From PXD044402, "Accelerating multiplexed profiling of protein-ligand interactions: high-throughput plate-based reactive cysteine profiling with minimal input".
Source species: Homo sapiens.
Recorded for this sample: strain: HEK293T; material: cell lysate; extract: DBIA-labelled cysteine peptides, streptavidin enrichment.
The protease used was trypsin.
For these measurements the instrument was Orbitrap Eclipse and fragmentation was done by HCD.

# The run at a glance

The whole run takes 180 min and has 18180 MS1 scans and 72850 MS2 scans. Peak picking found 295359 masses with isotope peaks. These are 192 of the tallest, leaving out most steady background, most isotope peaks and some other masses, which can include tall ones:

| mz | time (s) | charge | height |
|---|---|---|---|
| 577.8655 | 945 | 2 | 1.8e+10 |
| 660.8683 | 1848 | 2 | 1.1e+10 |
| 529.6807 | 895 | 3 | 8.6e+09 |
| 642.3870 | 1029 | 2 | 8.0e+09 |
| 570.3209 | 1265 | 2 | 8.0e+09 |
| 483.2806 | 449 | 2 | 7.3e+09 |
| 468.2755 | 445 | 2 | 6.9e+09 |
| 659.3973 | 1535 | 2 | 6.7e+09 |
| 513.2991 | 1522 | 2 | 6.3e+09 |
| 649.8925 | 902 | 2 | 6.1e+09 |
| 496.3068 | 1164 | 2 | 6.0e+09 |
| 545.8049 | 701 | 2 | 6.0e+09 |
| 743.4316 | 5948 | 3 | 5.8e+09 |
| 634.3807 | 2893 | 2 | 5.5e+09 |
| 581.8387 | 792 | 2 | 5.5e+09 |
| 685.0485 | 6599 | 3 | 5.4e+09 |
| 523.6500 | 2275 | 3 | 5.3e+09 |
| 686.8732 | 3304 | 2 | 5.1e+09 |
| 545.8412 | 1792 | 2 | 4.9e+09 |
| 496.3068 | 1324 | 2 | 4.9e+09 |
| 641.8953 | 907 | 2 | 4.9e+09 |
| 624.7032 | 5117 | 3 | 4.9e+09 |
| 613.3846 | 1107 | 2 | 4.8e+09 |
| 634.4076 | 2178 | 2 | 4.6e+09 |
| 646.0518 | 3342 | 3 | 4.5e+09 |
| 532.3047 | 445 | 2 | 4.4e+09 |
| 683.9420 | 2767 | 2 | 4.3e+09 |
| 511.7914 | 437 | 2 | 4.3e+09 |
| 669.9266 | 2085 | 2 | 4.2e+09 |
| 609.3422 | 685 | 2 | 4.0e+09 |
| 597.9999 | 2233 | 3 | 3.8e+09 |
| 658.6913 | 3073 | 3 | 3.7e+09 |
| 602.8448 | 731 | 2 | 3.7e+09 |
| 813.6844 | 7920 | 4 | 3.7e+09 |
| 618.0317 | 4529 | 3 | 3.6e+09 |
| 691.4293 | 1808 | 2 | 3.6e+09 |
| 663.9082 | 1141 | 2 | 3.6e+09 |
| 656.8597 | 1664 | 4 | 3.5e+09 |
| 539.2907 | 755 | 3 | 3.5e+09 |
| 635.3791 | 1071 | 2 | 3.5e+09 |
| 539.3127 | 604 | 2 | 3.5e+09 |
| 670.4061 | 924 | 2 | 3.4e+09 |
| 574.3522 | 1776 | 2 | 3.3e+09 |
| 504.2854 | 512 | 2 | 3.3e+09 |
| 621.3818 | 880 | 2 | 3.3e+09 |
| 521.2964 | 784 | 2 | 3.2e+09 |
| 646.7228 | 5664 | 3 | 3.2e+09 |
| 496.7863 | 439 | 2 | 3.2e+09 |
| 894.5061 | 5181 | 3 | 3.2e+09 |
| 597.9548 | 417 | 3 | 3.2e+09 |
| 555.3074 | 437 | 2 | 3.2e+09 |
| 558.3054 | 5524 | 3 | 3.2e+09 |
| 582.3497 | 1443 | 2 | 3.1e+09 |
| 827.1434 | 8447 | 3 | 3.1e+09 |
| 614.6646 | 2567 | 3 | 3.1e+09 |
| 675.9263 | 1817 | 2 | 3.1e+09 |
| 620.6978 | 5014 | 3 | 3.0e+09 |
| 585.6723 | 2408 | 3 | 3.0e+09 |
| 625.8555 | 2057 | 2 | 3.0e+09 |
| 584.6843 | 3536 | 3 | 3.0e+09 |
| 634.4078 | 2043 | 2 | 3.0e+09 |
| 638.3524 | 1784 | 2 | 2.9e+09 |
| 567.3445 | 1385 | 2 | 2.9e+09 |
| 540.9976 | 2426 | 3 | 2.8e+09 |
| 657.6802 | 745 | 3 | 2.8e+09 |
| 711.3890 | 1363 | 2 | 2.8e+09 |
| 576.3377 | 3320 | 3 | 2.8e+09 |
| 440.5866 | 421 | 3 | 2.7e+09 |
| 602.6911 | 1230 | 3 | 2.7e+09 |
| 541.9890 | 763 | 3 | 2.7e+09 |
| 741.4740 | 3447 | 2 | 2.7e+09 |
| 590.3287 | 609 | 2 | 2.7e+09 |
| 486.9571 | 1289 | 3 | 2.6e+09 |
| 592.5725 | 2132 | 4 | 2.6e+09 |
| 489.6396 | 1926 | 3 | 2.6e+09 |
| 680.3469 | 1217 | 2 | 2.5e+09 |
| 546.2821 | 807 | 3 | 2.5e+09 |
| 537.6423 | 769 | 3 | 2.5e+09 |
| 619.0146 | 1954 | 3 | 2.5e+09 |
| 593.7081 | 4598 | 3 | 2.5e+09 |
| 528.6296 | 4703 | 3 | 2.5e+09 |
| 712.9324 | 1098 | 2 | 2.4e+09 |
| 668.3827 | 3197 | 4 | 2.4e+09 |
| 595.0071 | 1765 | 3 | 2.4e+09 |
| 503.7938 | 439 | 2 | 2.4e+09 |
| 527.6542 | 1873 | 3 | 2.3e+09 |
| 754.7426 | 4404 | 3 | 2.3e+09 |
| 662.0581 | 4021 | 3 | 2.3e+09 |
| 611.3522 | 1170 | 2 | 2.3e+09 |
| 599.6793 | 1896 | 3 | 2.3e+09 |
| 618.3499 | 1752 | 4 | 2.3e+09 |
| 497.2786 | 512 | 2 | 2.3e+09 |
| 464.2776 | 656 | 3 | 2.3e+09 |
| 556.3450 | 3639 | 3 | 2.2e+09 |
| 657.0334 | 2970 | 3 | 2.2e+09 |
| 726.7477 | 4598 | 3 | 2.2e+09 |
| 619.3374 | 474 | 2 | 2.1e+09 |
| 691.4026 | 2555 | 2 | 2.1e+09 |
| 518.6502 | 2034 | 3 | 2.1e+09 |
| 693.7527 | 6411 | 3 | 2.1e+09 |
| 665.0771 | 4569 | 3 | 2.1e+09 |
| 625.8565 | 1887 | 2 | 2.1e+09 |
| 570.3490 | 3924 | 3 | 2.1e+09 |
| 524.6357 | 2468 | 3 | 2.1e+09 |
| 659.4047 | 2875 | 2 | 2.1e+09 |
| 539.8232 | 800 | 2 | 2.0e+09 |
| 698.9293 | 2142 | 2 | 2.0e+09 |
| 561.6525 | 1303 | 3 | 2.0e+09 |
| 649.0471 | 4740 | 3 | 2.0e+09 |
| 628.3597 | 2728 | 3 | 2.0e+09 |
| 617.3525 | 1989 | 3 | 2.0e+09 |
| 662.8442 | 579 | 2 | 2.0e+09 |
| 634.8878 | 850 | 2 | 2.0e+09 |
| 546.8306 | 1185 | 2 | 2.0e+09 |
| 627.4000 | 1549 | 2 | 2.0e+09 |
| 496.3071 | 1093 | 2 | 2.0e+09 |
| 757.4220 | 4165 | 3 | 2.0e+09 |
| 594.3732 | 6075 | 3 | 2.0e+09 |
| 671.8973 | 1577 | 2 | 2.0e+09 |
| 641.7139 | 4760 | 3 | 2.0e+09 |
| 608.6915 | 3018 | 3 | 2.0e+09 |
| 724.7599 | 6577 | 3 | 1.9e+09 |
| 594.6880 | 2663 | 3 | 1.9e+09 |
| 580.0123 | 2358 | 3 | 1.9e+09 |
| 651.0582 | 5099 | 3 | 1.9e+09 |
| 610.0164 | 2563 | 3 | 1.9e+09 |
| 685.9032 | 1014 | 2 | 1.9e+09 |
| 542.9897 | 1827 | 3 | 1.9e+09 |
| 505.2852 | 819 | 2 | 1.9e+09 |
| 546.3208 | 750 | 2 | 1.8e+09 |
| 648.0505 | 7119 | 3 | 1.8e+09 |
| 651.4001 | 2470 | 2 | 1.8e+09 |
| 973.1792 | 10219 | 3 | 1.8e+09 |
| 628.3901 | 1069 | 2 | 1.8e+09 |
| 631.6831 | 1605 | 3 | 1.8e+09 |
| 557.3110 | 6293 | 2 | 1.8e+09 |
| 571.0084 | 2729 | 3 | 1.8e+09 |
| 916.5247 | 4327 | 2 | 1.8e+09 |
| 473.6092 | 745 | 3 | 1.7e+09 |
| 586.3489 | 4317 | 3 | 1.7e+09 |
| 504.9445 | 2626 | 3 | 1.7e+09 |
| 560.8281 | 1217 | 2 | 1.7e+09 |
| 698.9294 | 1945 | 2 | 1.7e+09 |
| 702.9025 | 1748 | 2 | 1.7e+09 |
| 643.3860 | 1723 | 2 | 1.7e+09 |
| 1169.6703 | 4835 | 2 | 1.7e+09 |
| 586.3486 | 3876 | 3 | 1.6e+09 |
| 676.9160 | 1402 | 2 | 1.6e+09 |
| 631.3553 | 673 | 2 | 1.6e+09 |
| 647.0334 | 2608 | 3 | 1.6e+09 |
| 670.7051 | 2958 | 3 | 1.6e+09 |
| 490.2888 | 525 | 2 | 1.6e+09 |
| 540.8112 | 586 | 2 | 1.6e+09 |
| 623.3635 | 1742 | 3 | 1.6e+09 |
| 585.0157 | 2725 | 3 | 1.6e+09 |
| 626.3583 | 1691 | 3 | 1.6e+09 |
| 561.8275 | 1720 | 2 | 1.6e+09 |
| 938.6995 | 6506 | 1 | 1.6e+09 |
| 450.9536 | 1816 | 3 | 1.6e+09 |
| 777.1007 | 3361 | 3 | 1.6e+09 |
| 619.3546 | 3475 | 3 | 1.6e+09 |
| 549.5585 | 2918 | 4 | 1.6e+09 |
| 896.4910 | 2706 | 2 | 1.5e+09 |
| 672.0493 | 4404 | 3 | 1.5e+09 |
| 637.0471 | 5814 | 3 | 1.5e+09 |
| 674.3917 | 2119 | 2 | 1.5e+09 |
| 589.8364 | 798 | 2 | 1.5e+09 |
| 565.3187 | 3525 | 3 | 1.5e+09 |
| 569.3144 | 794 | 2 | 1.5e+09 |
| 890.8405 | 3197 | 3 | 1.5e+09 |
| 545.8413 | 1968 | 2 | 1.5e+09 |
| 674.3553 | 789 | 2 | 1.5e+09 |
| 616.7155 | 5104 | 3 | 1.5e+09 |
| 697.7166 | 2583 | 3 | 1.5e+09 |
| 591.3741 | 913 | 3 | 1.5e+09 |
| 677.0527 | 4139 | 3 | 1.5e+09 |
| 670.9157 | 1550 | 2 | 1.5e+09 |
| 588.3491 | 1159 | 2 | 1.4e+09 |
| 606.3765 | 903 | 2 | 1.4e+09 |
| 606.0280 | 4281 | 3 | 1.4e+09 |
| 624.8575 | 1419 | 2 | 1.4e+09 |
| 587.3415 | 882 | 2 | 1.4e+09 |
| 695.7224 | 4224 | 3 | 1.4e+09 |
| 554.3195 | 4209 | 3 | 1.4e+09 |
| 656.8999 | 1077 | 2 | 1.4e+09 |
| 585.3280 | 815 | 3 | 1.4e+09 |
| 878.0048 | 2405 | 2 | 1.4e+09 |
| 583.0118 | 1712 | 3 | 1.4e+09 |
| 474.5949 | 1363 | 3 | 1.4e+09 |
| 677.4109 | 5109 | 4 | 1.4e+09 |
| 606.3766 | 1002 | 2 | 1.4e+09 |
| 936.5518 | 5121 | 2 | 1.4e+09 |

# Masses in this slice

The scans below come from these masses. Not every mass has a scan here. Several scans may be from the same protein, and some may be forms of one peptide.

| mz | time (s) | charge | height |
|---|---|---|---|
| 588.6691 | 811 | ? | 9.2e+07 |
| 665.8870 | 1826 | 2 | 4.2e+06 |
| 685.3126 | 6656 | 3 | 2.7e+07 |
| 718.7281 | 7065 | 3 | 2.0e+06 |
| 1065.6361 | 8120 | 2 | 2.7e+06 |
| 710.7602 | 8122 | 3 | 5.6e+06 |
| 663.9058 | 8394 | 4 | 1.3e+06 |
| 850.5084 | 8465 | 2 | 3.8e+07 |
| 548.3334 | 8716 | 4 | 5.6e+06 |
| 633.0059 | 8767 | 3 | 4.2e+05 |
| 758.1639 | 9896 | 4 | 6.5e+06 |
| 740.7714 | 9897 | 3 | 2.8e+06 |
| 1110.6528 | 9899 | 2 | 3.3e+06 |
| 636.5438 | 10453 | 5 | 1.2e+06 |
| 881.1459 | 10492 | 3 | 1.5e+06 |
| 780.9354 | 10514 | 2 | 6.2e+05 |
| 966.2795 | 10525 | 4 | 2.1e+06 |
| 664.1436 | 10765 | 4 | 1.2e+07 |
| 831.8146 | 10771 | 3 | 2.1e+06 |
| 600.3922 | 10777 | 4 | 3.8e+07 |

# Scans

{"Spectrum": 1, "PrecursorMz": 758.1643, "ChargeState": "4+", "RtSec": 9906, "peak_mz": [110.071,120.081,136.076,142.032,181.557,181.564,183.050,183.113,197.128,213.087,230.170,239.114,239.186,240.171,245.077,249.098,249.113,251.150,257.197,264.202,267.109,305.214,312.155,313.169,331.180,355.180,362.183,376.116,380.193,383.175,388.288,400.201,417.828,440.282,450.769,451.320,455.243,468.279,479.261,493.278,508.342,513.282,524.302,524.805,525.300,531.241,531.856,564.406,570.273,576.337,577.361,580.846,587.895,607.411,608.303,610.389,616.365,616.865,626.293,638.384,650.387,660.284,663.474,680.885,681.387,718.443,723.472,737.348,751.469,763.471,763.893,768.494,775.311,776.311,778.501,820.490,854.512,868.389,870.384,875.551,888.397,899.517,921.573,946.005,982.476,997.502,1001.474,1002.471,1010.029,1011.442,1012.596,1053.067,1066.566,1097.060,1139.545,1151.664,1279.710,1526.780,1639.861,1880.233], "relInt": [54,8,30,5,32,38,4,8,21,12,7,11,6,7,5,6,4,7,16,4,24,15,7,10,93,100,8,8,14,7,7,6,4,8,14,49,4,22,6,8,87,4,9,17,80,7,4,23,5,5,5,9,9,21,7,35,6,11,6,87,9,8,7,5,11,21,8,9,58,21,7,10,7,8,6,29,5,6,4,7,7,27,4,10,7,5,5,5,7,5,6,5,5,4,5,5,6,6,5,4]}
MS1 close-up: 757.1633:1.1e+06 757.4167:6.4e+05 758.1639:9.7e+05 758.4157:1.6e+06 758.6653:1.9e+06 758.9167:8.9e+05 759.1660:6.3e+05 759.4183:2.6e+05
Best candidate: [TMTpro]-MTLLHFLAELC[Carbamidomethyl]ENDYPDVLK[TMTpro]
Chance of being right: 90%
Lower-ranked matches: none
Protein: Protein diaphanous homolog 1 (DIAPH1, O60610)
Assigned peaks:
| m/z | ion |
|---|---|
| 451.320 | y1 |
| 564.406 | y2 |
| 663.474 | y3 |
| 778.501 | y4 |
| 875.551 | y5 |
| 650.387 | b3 |
| 763.471 | b4 |
| 450.769 | b5 2+ |
| 524.302 | b6 2+ |
| 580.846 | b7 2+ |
| 616.365 | b8 2+ |
| 680.885 | b9 2+ |
| 110.071 | imm. H |
| 120.081 | imm. F |
| 136.076 | imm. Y |
| 305.214 | whole tag |

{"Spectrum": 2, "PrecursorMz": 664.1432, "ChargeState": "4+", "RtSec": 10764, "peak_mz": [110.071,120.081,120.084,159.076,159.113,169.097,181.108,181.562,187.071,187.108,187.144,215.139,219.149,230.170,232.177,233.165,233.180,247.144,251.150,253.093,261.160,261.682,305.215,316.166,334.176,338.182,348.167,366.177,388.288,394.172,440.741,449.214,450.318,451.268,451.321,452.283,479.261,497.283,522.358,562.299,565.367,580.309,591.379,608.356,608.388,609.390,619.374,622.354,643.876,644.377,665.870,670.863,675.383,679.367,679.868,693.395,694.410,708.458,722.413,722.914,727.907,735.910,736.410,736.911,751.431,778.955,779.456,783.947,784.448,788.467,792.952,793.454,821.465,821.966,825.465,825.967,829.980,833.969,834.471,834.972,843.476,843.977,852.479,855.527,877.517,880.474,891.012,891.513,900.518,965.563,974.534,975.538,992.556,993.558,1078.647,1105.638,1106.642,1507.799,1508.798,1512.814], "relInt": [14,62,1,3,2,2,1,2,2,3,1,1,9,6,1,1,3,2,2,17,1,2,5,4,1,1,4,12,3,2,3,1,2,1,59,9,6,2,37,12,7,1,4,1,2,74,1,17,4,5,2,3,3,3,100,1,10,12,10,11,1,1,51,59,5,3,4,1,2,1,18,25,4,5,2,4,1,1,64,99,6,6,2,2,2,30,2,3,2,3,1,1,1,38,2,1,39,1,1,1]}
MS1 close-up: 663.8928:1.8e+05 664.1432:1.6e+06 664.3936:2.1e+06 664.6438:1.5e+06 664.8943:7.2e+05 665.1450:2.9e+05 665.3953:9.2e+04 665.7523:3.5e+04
Best candidate: [TMTpro]-FLEGELIHDLLTIFVSAK[TMTpro]
Chance of being right: 99%
Lower-ranked matches: none
Protein: Eukaryotic translation initiation factor 3 subunit M (EIF3M, Q7L2H7)
Assigned peaks:
| m/z | ion |
|---|---|
| 451.321 | y1 |
| 522.358 | y2 |
| 261.682 | y2 2+ |
| 609.390 | y3 |
| 708.458 | y4 |
| 855.527 | y5 |
| 452.283 | b1 |
| 565.367 | b2 |
| 694.410 | b3 |
| 751.431 | b4 |
| 880.474 | b5 |
| 993.558 | b6 |
| 1106.642 | b7 |
| 622.354 | b8 2+ |
| 679.868 | b9 2+ |
| 736.410 | b10 2+ |
| 792.952 | b11 2+ |
| 843.476 | b12 2+ |
| 591.379 | y3-H2O |
| 670.863 | b9-H2O 2+ |
| 783.947 | b11-H2O 2+ |
| 834.471 | b12-H2O 2+ |
| 891.012 | b13-H2O 2+ |
| 852.479 | a5 |
| 965.563 | a6 |
| 1078.647 | a7 |
| 159.076 | int(SA) |
| 159.113 | int(VS-CO) |
| 169.097 | int(VS-H2O) |
| 187.071 | int(EG) |
| 187.108 | int(VS) |
| 187.144 | int(LT-CO) |
| 215.139 | int(LT) |
| 219.149 | int(FV-CO) |
| 233.165 | int(IF-CO) |
| 247.144 | int(FV) |
| 251.150 | int(IH) |
| 253.093 | int(HD) |
| 261.160 | int(IF) |
| 316.166 | int(FVS-H2O) |
| 334.176 | int(FVS) |
| 366.177 | int(IHD) |
| 479.261 | int(LIHD) |
| 110.071 | imm. H |
| 120.081 | imm. F |
| 305.215 | whole tag |
| 736.911 | b10 2+ isotope |
| 784.448 | b11-H2O 2+ isotope |
| 793.454 | b11 2+ isotope |
| 834.972 | b12-H2O 2+ isotope |
| 843.977 | b12 2+ isotope |
| 891.513 | b13-H2O 2+ isotope |

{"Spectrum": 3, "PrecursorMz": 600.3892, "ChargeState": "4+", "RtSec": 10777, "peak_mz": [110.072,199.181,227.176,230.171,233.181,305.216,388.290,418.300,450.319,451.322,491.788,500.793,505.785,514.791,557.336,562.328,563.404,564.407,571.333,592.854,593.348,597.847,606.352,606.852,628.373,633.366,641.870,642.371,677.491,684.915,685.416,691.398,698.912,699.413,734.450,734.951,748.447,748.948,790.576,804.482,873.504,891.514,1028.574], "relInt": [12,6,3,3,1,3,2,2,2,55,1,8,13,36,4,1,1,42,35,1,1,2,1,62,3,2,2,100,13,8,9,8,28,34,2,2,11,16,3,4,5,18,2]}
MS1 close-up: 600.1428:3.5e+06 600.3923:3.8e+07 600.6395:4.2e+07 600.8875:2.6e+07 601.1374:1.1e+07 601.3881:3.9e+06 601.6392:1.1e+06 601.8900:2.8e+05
Best candidate: [TMTpro]-LTGDLSHLAAIVILLLK[TMTpro]
Chance of being right: 99%
Lower-ranked matches: none
Protein: ER lumen protein-retaining receptor 2 (KDELR2, P33947)
Assigned peaks:
| m/z | ion |
|---|---|
| 451.322 | y1 |
| 564.407 | y2 |
| 677.491 | y3 |
| 790.576 | y4 |
| 418.300 | b1 |
| 691.398 | b4 |
| 804.482 | b5 |
| 891.514 | b6 |
| 1028.574 | b7 |
| 514.791 | b7 2+ |
| 571.333 | b8 2+ |
| 606.852 | b9 2+ |
| 642.371 | b10 2+ |
| 698.912 | b11 2+ |
| 748.447 | b12 2+ |
| 873.504 | b6-H2O |
| 505.785 | b7-H2O 2+ |
| 562.328 | b8-H2O 2+ |
| 597.847 | b9-H2O 2+ |
| 633.366 | b10-H2O 2+ |
| 199.181 | int(IL-CO) |
| 227.176 | int(IL) |
| 110.072 | imm. H |
| 305.216 | whole tag |
| 699.413 | b11 2+ isotope |
| 748.948 | b12 2+ isotope |

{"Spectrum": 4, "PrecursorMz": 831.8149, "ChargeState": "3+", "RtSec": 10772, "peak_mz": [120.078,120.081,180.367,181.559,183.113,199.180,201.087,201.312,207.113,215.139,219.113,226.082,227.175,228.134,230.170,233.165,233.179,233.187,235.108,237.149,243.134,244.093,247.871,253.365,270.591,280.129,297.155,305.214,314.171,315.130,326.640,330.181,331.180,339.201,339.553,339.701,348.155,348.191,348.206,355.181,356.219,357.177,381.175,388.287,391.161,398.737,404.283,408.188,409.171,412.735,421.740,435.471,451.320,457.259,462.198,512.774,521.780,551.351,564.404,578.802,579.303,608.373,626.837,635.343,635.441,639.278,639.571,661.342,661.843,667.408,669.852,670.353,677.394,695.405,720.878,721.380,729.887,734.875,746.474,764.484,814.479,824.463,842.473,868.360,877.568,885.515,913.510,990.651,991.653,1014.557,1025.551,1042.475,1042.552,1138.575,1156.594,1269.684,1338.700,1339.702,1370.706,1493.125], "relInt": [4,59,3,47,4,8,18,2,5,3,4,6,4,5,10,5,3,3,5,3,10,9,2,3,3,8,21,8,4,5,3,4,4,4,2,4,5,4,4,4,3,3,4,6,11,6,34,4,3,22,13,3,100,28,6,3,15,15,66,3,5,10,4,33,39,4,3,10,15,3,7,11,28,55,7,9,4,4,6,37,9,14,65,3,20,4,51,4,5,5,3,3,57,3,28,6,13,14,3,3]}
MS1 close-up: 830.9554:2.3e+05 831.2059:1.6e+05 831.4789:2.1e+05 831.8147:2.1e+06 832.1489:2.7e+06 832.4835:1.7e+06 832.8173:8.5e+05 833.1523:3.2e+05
Best candidate: [TMTpro]-VFGSFAENLSFLLEALK[TMTpro]
Chance of being right: 99%
Lower-ranked matches: none
Protein: Origin recognition complex subunit 4 (ORC4, O43929)
Assigned peaks:
| m/z | ion |
|---|---|
| 451.320 | y1 |
| 564.404 | y2 |
| 635.441 | y3 |
| 764.484 | y4 |
| 877.568 | y5 |
| 990.651 | y6 |
| 404.283 | b1 |
| 551.351 | b2 |
| 608.373 | b3 |
| 695.405 | b4 |
| 842.473 | b5 |
| 913.510 | b6 |
| 1042.552 | b7 |
| 1156.594 | b8 |
| 1269.684 | b9 |
| 746.474 | y4-H2O |
| 677.394 | b4-H2O |
| 824.463 | b5-H2O |
| 1138.575 | b8-H2O |
| 1338.700 | b10-H2O |
| 667.408 | a4 |
| 814.479 | a5 |
| 885.515 | a6 |
| 1014.557 | a7 |
| 199.180 | int(LL-CO) |
| 201.087 | int(AE) |
| 207.113 | int(SF-CO) |
| 215.139 | int(LE-CO) |
| 219.113 | int(FA) |
| 226.082 | int(EN-H2O) |
| 227.175 | int(LL) |
| 228.134 | int(NL) |
| 235.108 | int(SF) |
| 243.134 | int(LE) |
| 244.093 | int(EN) |
| 314.171 | int(LEA) |
| 315.130 | int(AEN) |
| 330.181 | int(LSF-H2O) |
| 348.155 | int(FAE) |
| 348.191 | int(LSF) |
| 356.219 | int(LLE) |
| 357.177 | int(ENL) |
| 462.198 | int(FAEN) |
| 120.081 | imm. F |
| 305.214 | whole tag |
| 991.653 | y6 isotope |
| 1339.702 | b10-H2O isotope |

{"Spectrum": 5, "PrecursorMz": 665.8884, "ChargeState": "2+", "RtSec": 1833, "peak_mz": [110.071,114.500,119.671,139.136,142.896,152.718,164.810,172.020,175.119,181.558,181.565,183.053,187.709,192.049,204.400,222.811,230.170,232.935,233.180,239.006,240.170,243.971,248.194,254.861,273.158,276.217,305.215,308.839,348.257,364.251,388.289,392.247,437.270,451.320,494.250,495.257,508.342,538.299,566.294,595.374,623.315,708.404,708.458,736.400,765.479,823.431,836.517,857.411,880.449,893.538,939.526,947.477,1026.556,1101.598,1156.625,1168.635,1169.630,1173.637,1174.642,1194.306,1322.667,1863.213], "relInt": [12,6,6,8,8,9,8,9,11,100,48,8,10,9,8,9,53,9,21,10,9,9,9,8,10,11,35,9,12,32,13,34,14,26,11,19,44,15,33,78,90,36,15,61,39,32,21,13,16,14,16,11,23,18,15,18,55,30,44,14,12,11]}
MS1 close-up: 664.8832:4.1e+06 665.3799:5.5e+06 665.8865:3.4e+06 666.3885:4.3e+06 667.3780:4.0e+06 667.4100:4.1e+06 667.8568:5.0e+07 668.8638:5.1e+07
Best candidate: [TMTpro]-SCAGISGK[TMTpro]
Chance of being right: 99%
Lower-ranked matches: none
Protein: ER lumen protein-retaining receptor 2 (KDELR2, P33947) (or a close relative)
Assigned peaks:
| m/z | ion |
|---|---|
| 451.320 | y1 |
| 508.342 | y2 |
| 595.374 | y3 |
| 708.458 | y4 |
| 765.479 | y5 |
| 836.517 | y6 |
| 939.526 | y7 |
| 392.247 | b1 |
| 495.257 | b2 |
| 566.294 | b3 |
| 623.315 | b4 |
| 736.400 | b5 |
| 823.431 | b6 |
| 880.449 | b7 |
| 364.251 | a1 |
| 538.299 | a3 |
| 708.404 | a5 |
| 305.215 | whole tag |

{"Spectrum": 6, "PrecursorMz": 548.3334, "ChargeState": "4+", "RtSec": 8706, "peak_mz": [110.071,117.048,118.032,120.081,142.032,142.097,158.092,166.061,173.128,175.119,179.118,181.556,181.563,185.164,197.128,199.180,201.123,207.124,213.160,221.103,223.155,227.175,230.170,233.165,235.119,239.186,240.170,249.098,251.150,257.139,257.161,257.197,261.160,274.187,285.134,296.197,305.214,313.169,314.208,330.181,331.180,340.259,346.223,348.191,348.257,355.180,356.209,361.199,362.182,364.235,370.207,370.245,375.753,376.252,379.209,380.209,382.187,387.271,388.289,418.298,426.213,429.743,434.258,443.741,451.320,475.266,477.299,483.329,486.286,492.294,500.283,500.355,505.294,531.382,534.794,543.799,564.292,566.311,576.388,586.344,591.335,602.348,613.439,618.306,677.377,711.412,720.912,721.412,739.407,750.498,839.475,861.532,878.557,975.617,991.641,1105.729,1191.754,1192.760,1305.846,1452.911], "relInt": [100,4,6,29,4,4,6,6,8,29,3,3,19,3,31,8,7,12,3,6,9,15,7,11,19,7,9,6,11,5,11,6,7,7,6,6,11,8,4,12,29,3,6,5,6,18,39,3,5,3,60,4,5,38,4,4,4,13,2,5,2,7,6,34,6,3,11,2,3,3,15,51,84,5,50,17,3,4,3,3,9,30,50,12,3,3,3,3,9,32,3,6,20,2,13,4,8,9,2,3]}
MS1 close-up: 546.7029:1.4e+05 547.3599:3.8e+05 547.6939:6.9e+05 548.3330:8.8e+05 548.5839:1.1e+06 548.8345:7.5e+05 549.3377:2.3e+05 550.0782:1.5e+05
Best candidate: [TMTpro]-AEPHFLSILQHLLLVR
Chance of being right: 99%
Lower-ranked matches: none
Protein: Protein diaphanous homolog 1 (DIAPH1, O60610)
Assigned peaks:
| m/z | ion |
|---|---|
| 175.119 | y1 |
| 274.187 | y2 |
| 387.271 | y3 |
| 500.355 | y4 |
| 613.439 | y5 |
| 750.498 | y6 |
| 375.753 | y6 2+ |
| 878.557 | y7 |
| 991.641 | y8 |
| 1191.754 | y10 |
| 376.252 | b1 |
| 505.294 | b2 |
| 602.348 | b3 |
| 739.407 | b4 |
| 370.207 | b4 2+ |
| 443.741 | b5 2+ |
| 500.283 | b6 2+ |
| 543.799 | b7 2+ |
| 720.912 | b10 2+ |
| 158.092 | y1-NH3 |
| 257.161 | y2-NH3 |
| 370.245 | y3-NH3 |
| 483.329 | y4-NH3 |
| 861.532 | y7-NH3 |
| 361.199 | b4-H2O 2+ |
| 534.794 | b7-H2O 2+ |
| 591.335 | b8-H2O 2+ |
| 348.257 | a1 |
| 477.299 | a2 |
| 711.412 | a4 |
| 173.128 | int(LS-CO) |
| 185.164 | int(LV-CO) |
| 199.180 | int(IL-CO) |
| 201.123 | int(LS) |
| 207.124 | int(PH-CO) |
| 213.160 | int(LV) |
| 223.155 | int(HL-CO) |
| 227.175 | int(IL) |
| 233.165 | int(FL-CO) |
| 235.119 | int(PH) |
| 251.150 | int(HL) |
| 257.139 | int(HF-CO) |
| 261.160 | int(FL) |
| 285.134 | int(HF) |
| 296.197 | int(LSI-H2O) |
| 314.208 | int(LSI) |
| 330.181 | int(FLS-H2O) |
| 340.259 | int(LLL) |
| 348.191 | int(FLS) |
| 364.235 | int(HLL) |
| 379.209 | int(LQH) |
| 382.187 | int(PHF) |
| 492.294 | int(ILQH) |
| 110.071 | imm. H |
| 120.081 | imm. F |
| 305.214 | whole tag |
| 721.412 | b10 2+ isotope |
| 1192.760 | y10 isotope |

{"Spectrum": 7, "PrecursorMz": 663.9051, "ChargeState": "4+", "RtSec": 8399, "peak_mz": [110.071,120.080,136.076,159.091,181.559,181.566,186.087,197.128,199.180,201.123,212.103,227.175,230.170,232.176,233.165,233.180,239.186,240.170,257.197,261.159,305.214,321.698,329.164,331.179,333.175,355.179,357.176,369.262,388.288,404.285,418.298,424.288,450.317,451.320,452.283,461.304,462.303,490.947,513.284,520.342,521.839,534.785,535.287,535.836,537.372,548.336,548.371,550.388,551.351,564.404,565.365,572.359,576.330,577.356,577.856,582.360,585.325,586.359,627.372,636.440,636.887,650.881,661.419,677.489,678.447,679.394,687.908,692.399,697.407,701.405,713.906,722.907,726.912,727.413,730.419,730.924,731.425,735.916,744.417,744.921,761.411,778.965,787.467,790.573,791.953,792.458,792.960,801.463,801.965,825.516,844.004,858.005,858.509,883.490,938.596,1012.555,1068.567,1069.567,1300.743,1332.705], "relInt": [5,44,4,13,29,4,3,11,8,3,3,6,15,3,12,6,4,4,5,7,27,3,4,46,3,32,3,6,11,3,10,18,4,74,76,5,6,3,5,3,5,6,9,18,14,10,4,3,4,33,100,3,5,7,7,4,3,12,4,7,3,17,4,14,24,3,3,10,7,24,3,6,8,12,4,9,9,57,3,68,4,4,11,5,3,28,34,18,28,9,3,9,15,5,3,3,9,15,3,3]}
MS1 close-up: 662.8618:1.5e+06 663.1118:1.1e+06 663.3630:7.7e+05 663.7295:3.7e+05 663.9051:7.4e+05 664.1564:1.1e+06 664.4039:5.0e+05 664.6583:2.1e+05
Best candidate: [TMTpro]-K[TMTpro]WFTETSIILFLNK[TMTpro]
Chance of being right: 99%
Lower-ranked matches: none
Protein: Guanine nucleotide-binding protein G(i) subunit alpha-3 (GNAI3, P08754)
Assigned peaks:
| m/z | ion |
|---|---|
| 451.320 | y1 |
| 565.365 | y2 |
| 678.447 | y3 |
| 825.516 | y4 |
| 938.596 | y5 |
| 369.262 | b1 2+ |
| 462.303 | b2 2+ |
| 535.836 | b3 2+ |
| 586.359 | b4 2+ |
| 1300.743 | b5 |
| 650.881 | b5 2+ |
| 701.405 | b6 2+ |
| 744.921 | b7 2+ |
| 801.463 | b8 2+ |
| 858.005 | b9 2+ |
| 548.336 | y2-NH3 |
| 661.419 | y3-NH3 |
| 577.356 | b4-H2O 2+ |
| 692.399 | b6-H2O 2+ |
| 735.916 | b7-H2O 2+ |
| 792.458 | b8-H2O 2+ |
| 199.180 | int(II-CO) |
| 201.123 | int(SI) |
| 227.175 | int(II) |
| 233.165 | int(LF-CO) |
| 261.159 | int(LF) |
| 120.080 | imm. F |
| 159.091 | imm. W |
| 305.214 | whole tag |
| 577.856 | b4-H2O 2+ isotope |
| 792.960 | b8-H2O 2+ isotope |
| 801.965 | b8 2+ isotope |
| 858.509 | b9 2+ isotope |

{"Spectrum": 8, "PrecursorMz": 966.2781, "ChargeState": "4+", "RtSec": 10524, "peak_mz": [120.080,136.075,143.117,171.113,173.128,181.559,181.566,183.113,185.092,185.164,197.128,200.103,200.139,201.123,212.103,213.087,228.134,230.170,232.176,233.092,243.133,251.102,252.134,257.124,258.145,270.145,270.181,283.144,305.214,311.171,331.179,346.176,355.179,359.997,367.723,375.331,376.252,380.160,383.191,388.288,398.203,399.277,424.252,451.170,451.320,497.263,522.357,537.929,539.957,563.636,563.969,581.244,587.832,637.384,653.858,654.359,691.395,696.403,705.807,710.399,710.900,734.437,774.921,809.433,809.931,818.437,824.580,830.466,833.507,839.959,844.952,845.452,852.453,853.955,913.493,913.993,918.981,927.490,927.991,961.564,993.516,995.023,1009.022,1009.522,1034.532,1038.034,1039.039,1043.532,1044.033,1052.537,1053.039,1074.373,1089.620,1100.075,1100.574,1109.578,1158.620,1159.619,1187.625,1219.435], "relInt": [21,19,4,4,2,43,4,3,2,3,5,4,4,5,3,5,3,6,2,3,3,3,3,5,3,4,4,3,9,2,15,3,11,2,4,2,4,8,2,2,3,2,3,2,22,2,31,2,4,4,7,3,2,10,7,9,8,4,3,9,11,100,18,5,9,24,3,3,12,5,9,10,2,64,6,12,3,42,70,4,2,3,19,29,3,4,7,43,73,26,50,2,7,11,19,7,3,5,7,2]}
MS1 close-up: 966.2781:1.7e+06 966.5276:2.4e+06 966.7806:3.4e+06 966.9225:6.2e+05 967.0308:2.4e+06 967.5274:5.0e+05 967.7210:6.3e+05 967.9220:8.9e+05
Best candidate: [TMTpro]-ASLDRPFTNLESAFYSIVGLSSLGAQVPDAK[TMTpro]
Chance of being right: 99%
Lower-ranked matches: none
Protein: Dolichyl-diphosphooligosaccharide--protein glycosyltransferase subunit 2 (RPN2, P04844)
Assigned peaks:
| m/z | ion |
|---|---|
| 451.320 | y1 |
| 522.357 | y2 |
| 637.384 | y3 |
| 734.437 | y4 |
| 367.723 | y4 2+ |
| 833.507 | y5 |
| 961.564 | y6 |
| 1089.620 | y8 |
| 376.252 | b1 |
| 691.395 | b4 |
| 424.252 | b5 2+ |
| 653.858 | b9 2+ |
| 710.399 | b10 2+ |
| 774.921 | b11 2+ |
| 818.437 | b12 2+ |
| 853.955 | b13 2+ |
| 927.490 | b14 2+ |
| 1009.022 | b15 2+ |
| 1052.537 | b16 2+ |
| 1158.620 | b18 2+ |
| 830.466 | b5-NH3 |
| 587.832 | b8-H2O 2+ |
| 809.433 | b12-H2O 2+ |
| 809.931 | b12-NH3 2+ |
| 844.952 | b13-H2O 2+ |
| 918.981 | b14-NH3 2+ |
| 1043.532 | b16-H2O 2+ |
| 1044.033 | b16-NH3 2+ |
| 1100.075 | b17-H2O 2+ |
| 1100.574 | b17-NH3 2+ |
| 143.117 | int(GL-CO) |
| 171.113 | int(GL) |
| 173.128 | int(SL-CO) |
| 183.113 | int(SL-H2O) |
| 185.092 | int(PD-CO) |
| 197.128 | int(VP) |
| 200.103 | int(AQ) |
| 200.139 | int(NL-CO) |
| 201.123 | int(SL) |
| 213.087 | int(PD) |
| 228.134 | int(NL) |
| 233.092 | int(YS-H2O) |
| 243.133 | int(LE) |
| 251.102 | int(YS) |
| 257.124 | int(GAQ) |
| 258.145 | int(GLS) |
| 270.181 | int(IVG) |
| 346.176 | int(PFT) |
| 383.191 | int(VPDA) |
| 120.080 | imm. F |
| 136.075 | imm. Y |
| 305.214 | whole tag |
| 654.359 | b9 2+ isotope |
| 710.900 | b10 2+ isotope |
| 845.452 | b13-H2O 2+ isotope |
| 927.991 | b14 2+ isotope |
| 1009.522 | b15 2+ isotope |
| 1053.039 | b16 2+ isotope |

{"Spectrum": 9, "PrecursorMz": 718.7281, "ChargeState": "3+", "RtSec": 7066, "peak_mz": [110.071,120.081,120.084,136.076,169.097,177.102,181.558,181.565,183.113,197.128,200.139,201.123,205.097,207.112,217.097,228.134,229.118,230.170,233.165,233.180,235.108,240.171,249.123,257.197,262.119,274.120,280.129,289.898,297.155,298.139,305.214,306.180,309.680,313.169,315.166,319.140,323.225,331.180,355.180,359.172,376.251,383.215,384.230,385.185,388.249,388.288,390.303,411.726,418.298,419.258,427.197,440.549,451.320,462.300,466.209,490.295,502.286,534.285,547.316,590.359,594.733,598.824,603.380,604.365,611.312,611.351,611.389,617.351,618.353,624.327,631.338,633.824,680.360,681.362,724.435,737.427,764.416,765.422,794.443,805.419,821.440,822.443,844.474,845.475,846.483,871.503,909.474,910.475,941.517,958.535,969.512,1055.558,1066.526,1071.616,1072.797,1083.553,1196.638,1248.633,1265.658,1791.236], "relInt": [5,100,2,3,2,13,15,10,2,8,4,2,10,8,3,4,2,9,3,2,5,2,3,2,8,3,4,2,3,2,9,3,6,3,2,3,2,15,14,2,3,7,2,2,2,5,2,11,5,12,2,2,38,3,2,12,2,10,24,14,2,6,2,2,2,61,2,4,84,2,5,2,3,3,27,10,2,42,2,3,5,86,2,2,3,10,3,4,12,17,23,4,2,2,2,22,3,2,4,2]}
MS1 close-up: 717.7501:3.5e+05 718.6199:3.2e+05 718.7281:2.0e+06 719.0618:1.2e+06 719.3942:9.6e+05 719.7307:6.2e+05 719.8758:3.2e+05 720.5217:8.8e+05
Best candidate: [TMTpro]-NAGAFGFNISFLC[Carbamidomethyl]K[TMTpro]
Chance of being right: 99%
Lower-ranked matches: none
Protein: Protein diaphanous homolog 1 (DIAPH1, O60610)
Assigned peaks:
| m/z | ion |
|---|---|
| 451.320 | y1 |
| 611.351 | y2 |
| 306.180 | y2 2+ |
| 724.435 | y3 |
| 871.503 | y4 |
| 958.535 | y5 |
| 1071.616 | y6 |
| 419.258 | b1 |
| 490.295 | b2 |
| 547.316 | b3 |
| 618.353 | b4 |
| 765.422 | b5 |
| 822.443 | b6 |
| 969.512 | b7 |
| 1083.553 | b8 |
| 1196.638 | b9 |
| 941.517 | y5-NH3 |
| 805.419 | b6-NH3 |
| 1066.526 | b8-NH3 |
| 1265.658 | b10-H2O |
| 462.300 | a2 |
| 590.359 | a4 |
| 737.427 | a5 |
| 794.443 | a6 |
| 1055.558 | a8 |
| 177.102 | int(FG-CO) |
| 183.113 | int(IS-H2O) |
| 200.139 | int(NI-CO) |
| 201.123 | int(IS) |
| 205.097 | int(FG) |
| 207.112 | int(SF-CO) |
| 217.097 | int(SF-H2O) |
| 228.134 | int(NI) |
| 235.108 | int(SF) |
| 262.119 | int(FN) |
| 274.120 | int(LC[Carbamidomethyl]) |
| 297.155 | int(NIS-H2O) |
| 315.166 | int(NIS) |
| 319.140 | int(GFN) |
| 466.209 | int(FGFN) |
| 120.081 | imm. F |
| 305.214 | whole tag |

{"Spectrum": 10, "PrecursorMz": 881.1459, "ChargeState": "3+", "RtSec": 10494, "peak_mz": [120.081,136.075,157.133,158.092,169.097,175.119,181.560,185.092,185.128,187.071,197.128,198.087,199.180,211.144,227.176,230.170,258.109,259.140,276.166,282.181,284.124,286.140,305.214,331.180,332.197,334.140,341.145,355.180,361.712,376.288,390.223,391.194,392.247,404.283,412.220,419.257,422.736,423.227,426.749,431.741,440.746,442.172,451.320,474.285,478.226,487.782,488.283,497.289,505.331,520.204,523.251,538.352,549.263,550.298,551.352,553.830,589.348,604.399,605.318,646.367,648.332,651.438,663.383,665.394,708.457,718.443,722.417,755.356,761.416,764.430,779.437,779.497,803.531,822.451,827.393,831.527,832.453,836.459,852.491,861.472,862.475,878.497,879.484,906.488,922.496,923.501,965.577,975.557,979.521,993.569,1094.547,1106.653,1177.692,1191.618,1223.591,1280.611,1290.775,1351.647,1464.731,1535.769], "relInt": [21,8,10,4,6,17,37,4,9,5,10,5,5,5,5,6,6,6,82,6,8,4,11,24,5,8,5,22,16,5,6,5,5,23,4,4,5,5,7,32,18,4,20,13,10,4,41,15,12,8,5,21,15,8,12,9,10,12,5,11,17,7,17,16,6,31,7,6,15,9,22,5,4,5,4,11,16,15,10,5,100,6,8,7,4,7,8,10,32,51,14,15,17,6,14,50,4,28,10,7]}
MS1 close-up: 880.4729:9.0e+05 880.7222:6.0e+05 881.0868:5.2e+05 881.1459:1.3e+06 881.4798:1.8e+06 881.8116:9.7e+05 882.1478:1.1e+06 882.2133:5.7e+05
Best candidate: [TMTpro]-VFNGGTILAIAGEDFAIVASDTR
Chance of being right: 99%
Lower-ranked matches: none
Protein: Proteasome subunit beta type-1 (PSMB1, P20618)
Assigned peaks:
| m/z | ion |
|---|---|
| 175.119 | y1 |
| 276.166 | y2 |
| 391.194 | y3 |
| 478.226 | y4 |
| 549.263 | y5 |
| 648.332 | y6 |
| 761.416 | y7 |
| 832.453 | y8 |
| 979.521 | y9 |
| 1094.547 | y10 |
| 1223.591 | y11 |
| 1280.611 | y12 |
| 1351.647 | y13 |
| 1464.731 | y14 |
| 1535.769 | y15 |
| 404.283 | b1 |
| 551.352 | b2 |
| 665.394 | b3 |
| 722.417 | b4 |
| 779.437 | b5 |
| 993.569 | b7 |
| 1106.653 | b8 |
| 1177.692 | b9 |
| 1290.775 | b10 |
| 158.092 | y1-NH3 |
| 259.140 | y2-NH3 |
| 862.475 | b6-H2O |
| 975.557 | b7-H2O |
| 376.288 | a1 |
| 965.577 | a7 |
| 157.133 | int(LA-CO) |
| 185.128 | int(LA) |
| 187.071 | int(GE) |
| 199.180 | int(IL-CO) |
| 227.176 | int(IL) |
| 258.109 | int(AGE) |
| 332.197 | int(FAI) |
| 334.140 | int(DFA) |
| 120.081 | imm. F |
| 305.214 | whole tag |

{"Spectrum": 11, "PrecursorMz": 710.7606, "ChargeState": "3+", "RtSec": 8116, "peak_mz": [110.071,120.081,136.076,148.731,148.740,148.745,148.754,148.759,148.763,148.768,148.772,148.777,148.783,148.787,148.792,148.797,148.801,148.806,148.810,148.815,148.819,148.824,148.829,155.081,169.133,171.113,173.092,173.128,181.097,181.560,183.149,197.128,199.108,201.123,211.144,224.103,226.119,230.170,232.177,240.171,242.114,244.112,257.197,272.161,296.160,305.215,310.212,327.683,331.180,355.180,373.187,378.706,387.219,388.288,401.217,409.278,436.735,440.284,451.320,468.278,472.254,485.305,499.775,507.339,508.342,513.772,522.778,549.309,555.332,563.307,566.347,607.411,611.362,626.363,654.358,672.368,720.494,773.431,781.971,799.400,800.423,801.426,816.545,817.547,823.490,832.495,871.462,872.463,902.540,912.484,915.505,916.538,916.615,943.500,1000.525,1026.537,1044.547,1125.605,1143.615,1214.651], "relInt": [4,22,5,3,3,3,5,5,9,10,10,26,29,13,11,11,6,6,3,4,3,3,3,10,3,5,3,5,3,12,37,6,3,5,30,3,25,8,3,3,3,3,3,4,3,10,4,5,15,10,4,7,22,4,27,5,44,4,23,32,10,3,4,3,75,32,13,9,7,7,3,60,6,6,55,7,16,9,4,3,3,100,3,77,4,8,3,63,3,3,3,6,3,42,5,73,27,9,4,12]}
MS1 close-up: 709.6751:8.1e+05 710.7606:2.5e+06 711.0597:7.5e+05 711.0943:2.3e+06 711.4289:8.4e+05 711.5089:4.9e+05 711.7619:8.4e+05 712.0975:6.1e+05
Best candidate: [TMTpro]-YWFAATVAVPLVGK[TMTpro]
Chance of being right: 99%
Lower-ranked matches: none
Protein: Derlin-1 (DERL1, Q9BUN8)
Assigned peaks:
| m/z | ion |
|---|---|
| 451.320 | y1 |
| 508.342 | y2 |
| 607.411 | y3 |
| 720.494 | y4 |
| 817.547 | y5 |
| 409.278 | y5 2+ |
| 916.615 | y6 |
| 468.278 | b1 |
| 654.358 | b2 |
| 801.426 | b3 |
| 872.463 | b4 |
| 943.500 | b5 |
| 1044.547 | b6 |
| 1143.615 | b7 |
| 1214.651 | b8 |
| 823.490 | y13-NH3 2+ |
| 1026.537 | b6-H2O |
| 1125.605 | b7-H2O |
| 440.284 | a1 |
| 626.363 | a2 |
| 773.431 | a3 |
| 915.505 | a5 |
| 155.081 | int(AT-H2O) |
| 169.133 | int(VP-CO) |
| 171.113 | int(VA) |
| 173.092 | int(AT) |
| 173.128 | int(TV-CO) |
| 183.149 | int(PL-CO) |
| 197.128 | int(VP) |
| 201.123 | int(TV) |
| 211.144 | int(PL) |
| 272.161 | int(ATV) |
| 310.212 | int(VPL) |
| 120.081 | imm. F |
| 136.076 | imm. Y |
| 305.215 | whole tag |

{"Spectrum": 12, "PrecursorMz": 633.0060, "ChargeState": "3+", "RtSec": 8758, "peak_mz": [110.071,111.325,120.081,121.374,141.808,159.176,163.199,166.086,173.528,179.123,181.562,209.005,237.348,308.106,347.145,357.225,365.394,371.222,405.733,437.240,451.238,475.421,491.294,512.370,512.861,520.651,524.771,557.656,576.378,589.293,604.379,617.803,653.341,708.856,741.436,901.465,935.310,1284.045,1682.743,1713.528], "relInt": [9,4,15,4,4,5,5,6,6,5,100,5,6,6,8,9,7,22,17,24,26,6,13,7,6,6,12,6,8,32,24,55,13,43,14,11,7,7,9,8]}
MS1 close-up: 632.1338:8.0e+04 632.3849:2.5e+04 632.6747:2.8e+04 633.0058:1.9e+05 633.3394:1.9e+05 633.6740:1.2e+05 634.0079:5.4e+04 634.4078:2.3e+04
Best candidate: [TMTpro]-WIHC[Carbamidomethyl]FEGVTAIIF
Chance of being right: 99%
Lower-ranked matches: none
Protein: Guanine nucleotide-binding protein G(i) subunit alpha-3 (GNAI3, P08754) (or a close relative)
Assigned peaks:
| m/z | ion |
|---|---|
| 166.086 | y1 |
| 491.294 | b1 |
| 604.379 | b2 |
| 741.436 | b3 |
| 371.222 | b3 2+ |
| 901.465 | b4 |
| 451.238 | b4 2+ |
| 524.771 | b5 2+ |
| 589.293 | b6 2+ |
| 617.803 | b7 2+ |
| 708.856 | b9-H2O 2+ |
| 576.378 | a2 |
| 308.106 | int(C[Carbamidomethyl]F) |
| 110.071 | imm. H |
| 120.081 | imm. F |

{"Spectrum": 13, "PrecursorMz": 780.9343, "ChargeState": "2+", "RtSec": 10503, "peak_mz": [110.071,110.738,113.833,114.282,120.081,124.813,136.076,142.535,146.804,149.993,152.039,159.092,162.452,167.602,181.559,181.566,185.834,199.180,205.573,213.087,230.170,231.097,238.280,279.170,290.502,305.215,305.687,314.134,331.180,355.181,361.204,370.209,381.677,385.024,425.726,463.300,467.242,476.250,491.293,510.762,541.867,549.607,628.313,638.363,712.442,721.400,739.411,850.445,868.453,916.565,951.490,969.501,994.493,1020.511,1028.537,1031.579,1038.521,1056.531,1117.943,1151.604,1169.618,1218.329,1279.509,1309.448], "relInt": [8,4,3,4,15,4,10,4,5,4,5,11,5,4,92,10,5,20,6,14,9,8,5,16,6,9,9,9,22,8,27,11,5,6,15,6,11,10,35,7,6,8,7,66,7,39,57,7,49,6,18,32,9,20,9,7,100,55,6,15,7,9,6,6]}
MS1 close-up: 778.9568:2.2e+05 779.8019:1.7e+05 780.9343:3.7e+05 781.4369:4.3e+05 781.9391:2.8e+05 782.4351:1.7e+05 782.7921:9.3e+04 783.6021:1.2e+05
Best candidate: [TMTpro]-WFTETSIILF
Chance of being right: 99%
Lower-ranked matches: none
Protein: Guanine nucleotide-binding protein G(i) subunit alpha-3 (GNAI3, P08754)
Assigned peaks:
| m/z | ion |
|---|---|
| 279.170 | y2 |
| 491.293 | b1 |
| 638.363 | b2 |
| 739.411 | b3 |
| 868.453 | b4 |
| 969.501 | b5 |
| 1056.531 | b6 |
| 1169.618 | b7 |
| 721.400 | b3-H2O |
| 850.445 | b4-H2O |
| 951.490 | b5-H2O |
| 1038.521 | b6-H2O |
| 1151.604 | b7-H2O |
| 463.300 | a1 |
| 1028.537 | a6 |
| 213.087 | int(TE-H2O) |
| 231.097 | int(TE) |
| 120.081 | imm. F |
| 159.092 | imm. W |
| 305.215 | whole tag |

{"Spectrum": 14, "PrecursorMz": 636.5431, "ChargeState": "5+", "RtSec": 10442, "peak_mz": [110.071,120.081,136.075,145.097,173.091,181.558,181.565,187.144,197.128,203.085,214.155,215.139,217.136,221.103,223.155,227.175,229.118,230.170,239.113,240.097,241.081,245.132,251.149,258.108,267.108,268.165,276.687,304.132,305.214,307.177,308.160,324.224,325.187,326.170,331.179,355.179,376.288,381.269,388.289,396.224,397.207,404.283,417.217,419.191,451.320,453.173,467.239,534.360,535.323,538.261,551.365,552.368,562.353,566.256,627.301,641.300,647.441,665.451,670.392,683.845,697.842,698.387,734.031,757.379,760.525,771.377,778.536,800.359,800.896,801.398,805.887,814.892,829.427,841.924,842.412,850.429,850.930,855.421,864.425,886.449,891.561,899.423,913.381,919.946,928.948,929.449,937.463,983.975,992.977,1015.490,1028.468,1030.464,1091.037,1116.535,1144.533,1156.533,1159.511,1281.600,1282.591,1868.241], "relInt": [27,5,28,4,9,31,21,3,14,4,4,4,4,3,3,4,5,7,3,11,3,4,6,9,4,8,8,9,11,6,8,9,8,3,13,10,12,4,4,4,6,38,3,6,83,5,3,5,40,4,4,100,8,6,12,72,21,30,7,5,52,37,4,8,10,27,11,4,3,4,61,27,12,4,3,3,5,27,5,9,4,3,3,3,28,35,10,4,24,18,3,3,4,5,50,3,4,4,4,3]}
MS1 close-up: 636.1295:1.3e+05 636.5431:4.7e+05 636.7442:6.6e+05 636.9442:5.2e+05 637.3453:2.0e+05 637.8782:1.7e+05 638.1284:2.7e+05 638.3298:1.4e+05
Best candidate: [TMTpro]-VMYMGEEHLFSVEQITAMLLTK[TMTpro]
Chance of being right: 99%
Lower-ranked matches: none
Protein: Heat shock protein 105 kDa (HSPH1, Q92598)
Assigned peaks:
| m/z | ion |
|---|---|
| 451.320 | y1 |
| 552.368 | y2 |
| 276.687 | y2 2+ |
| 665.451 | y3 |
| 778.536 | y4 |
| 404.283 | b1 |
| 535.323 | b2 |
| 698.387 | b3 |
| 829.427 | b4 |
| 886.449 | b5 |
| 1015.490 | b6 |
| 1144.533 | b7 |
| 1281.600 | b8 |
| 641.300 | b8 2+ |
| 697.842 | b9 2+ |
| 771.377 | b10 2+ |
| 814.892 | b11 2+ |
| 864.425 | b12 2+ |
| 928.948 | b13 2+ |
| 992.977 | b14 2+ |
| 534.360 | y2-H2O |
| 647.441 | y3-H2O |
| 324.224 | y3-H2O 2+ |
| 760.525 | y4-H2O |
| 891.561 | y5-H2O |
| 805.887 | b11-H2O 2+ |
| 855.421 | b12-H2O 2+ |
| 919.946 | b13-H2O 2+ |
| 983.975 | b14-H2O 2+ |
| 1091.037 | b16-H2O 2+ |
| 376.288 | a1 |
| 670.392 | a3 |
| 1116.535 | a7 |
| 145.097 | int(TA-CO) |
| 173.091 | int(TA) |
| 187.144 | int(IT-CO) |
| 197.128 | int(IT-H2O) |
| 203.085 | int(AM) |
| 215.139 | int(IT) |
| 217.136 | int(ML-CO) |
| 223.155 | int(HL-CO) |
| 227.175 | int(LL) |
| 229.118 | int(VE) |
| 239.113 | int(EH-CO) |
| 240.097 | int(EQ-H2O) |
| 245.132 | int(ML) |
| 251.149 | int(HL) |
| 258.108 | int(EQ) |
| 267.108 | int(EH) |
| 304.132 | int(TAM) |
| 417.217 | int(ITAM) |
| 453.173 | int(GEEH) |
| 110.071 | imm. H |
| 120.081 | imm. F |
| 136.075 | imm. Y |
| 305.214 | whole tag |
| 929.449 | b13 2+ isotope |

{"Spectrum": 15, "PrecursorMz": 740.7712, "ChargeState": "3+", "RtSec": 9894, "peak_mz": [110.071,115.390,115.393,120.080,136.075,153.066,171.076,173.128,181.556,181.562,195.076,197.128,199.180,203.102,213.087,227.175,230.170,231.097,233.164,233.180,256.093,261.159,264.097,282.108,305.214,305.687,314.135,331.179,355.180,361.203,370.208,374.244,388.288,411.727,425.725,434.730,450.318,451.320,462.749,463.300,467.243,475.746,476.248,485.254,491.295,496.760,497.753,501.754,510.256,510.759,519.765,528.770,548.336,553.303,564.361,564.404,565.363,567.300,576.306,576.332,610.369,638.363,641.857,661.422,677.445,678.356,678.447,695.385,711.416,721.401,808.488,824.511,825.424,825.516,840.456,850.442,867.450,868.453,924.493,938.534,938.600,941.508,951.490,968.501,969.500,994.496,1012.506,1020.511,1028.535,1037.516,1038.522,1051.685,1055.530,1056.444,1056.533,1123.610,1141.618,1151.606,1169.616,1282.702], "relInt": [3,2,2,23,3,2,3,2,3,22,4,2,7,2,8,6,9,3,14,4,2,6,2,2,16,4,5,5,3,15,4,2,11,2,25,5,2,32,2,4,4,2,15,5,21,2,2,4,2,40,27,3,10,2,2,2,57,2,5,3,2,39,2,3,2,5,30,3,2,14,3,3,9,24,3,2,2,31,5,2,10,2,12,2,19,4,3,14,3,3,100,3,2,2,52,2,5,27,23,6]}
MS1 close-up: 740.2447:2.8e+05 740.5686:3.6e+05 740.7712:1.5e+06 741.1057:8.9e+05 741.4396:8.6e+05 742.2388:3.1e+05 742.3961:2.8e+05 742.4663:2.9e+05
Against scan 7, the neutral mass is about 432.30 Da lighter. The peaks in common include scan 7's y1, y2, y3, y4 and y5. Moved by the same mass: scan 7's b5 to 868.453 (b4 here).
Best candidate: [TMTpro]-WFTETSIILFLNK[TMTpro]
Chance of being right: 99%
Lower-ranked matches: none
Protein: Guanine nucleotide-binding protein G(i) subunit alpha-3 (GNAI3, P08754)
Assigned peaks:
| m/z | ion |
|---|---|
| 451.320 | y1 |
| 565.363 | y2 |
| 678.447 | y3 |
| 825.516 | y4 |
| 938.600 | y5 |
| 1051.685 | y6 |
| 491.295 | b1 |
| 638.363 | b2 |
| 868.453 | b4 |
| 969.500 | b5 |
| 1056.533 | b6 |
| 1169.616 | b7 |
| 1282.702 | b8 |
| 548.336 | y2-NH3 |
| 661.422 | y3-NH3 |
| 808.488 | y4-NH3 |
| 721.401 | b3-H2O |
| 850.442 | b4-H2O |
| 951.490 | b5-H2O |
| 1038.522 | b6-H2O |
| 1151.606 | b7-H2O |
| 463.300 | a1 |
| 610.369 | a2 |
| 711.416 | a3 |
| 840.456 | a4 |
| 941.508 | a5 |
| 1028.535 | a6 |
| 1141.618 | a7 |
| 199.180 | int(II-CO) |
| 203.102 | int(TE-CO) |
| 213.087 | int(TE-H2O) |
| 227.175 | int(II) |
| 231.097 | int(TE) |
| 233.164 | int(LF-CO) |
| 261.159 | int(LF) |
| 374.244 | int(ILF) |
| 120.080 | imm. F |
| 305.214 | whole tag |

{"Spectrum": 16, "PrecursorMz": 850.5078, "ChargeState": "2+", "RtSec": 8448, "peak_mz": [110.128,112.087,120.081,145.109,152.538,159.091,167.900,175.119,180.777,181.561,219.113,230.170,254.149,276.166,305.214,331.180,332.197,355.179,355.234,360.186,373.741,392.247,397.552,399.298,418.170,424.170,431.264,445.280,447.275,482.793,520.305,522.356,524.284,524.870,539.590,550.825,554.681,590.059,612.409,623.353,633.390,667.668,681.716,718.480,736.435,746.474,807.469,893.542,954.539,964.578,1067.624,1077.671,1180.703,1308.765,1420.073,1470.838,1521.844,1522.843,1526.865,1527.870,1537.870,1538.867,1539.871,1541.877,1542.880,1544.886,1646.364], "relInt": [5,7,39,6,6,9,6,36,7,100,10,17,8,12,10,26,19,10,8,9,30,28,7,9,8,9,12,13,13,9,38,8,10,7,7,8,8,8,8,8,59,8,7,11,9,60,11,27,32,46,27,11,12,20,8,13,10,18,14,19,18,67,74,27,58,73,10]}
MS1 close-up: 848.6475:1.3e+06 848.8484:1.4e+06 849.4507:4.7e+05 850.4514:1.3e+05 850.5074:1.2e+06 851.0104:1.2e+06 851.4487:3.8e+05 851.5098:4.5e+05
Best candidate: [TMTpro]-SQLLFALVFTTR
Chance of being right: 50%
Lower-ranked matches: [TMTpro]-SQILFALVFTTR 50%
I/L variants: identical fragment masses.
Protein: ER lumen protein-retaining receptor 2 (KDELR2, P33947) (or a close relative)
Assigned peaks (best match):
| m/z | ion |
|---|---|
| 175.119 | y1 |
| 276.166 | y2 |
| 524.284 | y4 |
| 623.353 | y5 |
| 736.435 | y6 |
| 807.469 | y7 |
| 954.539 | y8 |
| 1067.624 | y9 |
| 1180.703 | y10 |
| 1308.765 | y11 |
| 392.247 | b1 |
| 520.305 | b2 |
| 633.390 | b3 |
| 746.474 | b4 |
| 893.542 | b5 |
| 964.578 | b6 |
| 1077.671 | b7 |
| 360.186 | y3-NH3 |
| 718.480 | a4 |
| 332.197 | int(LFA) |
| 355.234 | int(QLL) |
| 431.264 | int(FALV) |
| 445.280 | int(LLFA) |
| 112.087 | imm. R-NH3 |
| 120.081 | imm. F |
| 305.214 | whole tag |

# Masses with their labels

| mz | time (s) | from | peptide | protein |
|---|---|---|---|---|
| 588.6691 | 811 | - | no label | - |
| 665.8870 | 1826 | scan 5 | [TMTpro]-SCAGISGK[TMTpro] | KDELR2 (or a close relative) |
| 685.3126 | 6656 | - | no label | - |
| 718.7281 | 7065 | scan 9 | [TMTpro]-NAGAFGFNISFLC[Carbamidomethyl]K[TMTpro] | DIAPH1 |
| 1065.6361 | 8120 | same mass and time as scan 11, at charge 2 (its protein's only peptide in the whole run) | [TMTpro]-YWFAATVAVPLVGK[TMTpro] | DERL1 (rests on one peptide) |
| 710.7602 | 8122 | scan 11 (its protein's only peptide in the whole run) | [TMTpro]-YWFAATVAVPLVGK[TMTpro] | DERL1 (rests on one peptide) |
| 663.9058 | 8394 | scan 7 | [TMTpro]-K[TMTpro]WFTETSIILFLNK[TMTpro] | GNAI3 |
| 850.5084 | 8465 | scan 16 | [TMTpro]-SQLLFALVFTTR (I or L uncertain) | KDELR2 (or a close relative) |
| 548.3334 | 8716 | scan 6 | [TMTpro]-AEPHFLSILQHLLLVR | DIAPH1 |
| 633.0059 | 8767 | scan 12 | [TMTpro]-WIHC[Carbamidomethyl]FEGVTAIIF | GNAI3 (or a close relative) |
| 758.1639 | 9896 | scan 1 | [TMTpro]-MTLLHFLAELC[Carbamidomethyl]ENDYPDVLK[TMTpro] | DIAPH1 |
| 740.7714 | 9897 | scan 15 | [TMTpro]-WFTETSIILFLNK[TMTpro] | GNAI3 |
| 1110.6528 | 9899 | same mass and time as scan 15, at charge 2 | [TMTpro]-WFTETSIILFLNK[TMTpro] | GNAI3 |
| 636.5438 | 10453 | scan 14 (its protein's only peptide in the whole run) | [TMTpro]-VMYMGEEHLFSVEQITAMLLTK[TMTpro] | HSPH1 (rests on one peptide) |
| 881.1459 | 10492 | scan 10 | [TMTpro]-VFNGGTILAIAGEDFAIVASDTR | PSMB1 |
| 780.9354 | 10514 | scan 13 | [TMTpro]-WFTETSIILF | GNAI3 |
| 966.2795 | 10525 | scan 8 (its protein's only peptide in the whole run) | [TMTpro]-ASLDRPFTNLESAFYSIVGLSSLGAQVPDAK[TMTpro] | RPN2 (rests on one peptide) |
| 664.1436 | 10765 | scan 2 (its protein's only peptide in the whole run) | [TMTpro]-FLEGELIHDLLTIFVSAK[TMTpro] | EIF3M (rests on one peptide) |
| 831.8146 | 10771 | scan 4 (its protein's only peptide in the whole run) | [TMTpro]-VFGSFAENLSFLLEALK[TMTpro] | ORC4 (rests on one peptide) |
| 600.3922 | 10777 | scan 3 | [TMTpro]-LTGDLSHLAAIVILLLK[TMTpro] | KDELR2 |

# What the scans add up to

- Scans 1, 6 and 9: 3 peptides of Protein diaphanous homolog 1 (DIAPH1, O60610). These scans cover residues 406-421, 993-1006 and 1017-1036 of its 1272 residues.
- Scans 3, 5 and 16: 3 peptides of ER lumen protein-retaining receptor 2 (KDELR2, P33947). These scans cover residues 6-22 and 28-47 of its 212 residues. 2 of the peptides could also come from a close relative.
- Scans 7, 12, 13 and 15: 4 peptides of Guanine nucleotide-binding protein G(i) subunit alpha-3 (GNAI3, P08754). These scans cover residues 211-223 and 257-270 of its 354 residues. 1 of the peptides could also come from a close relative.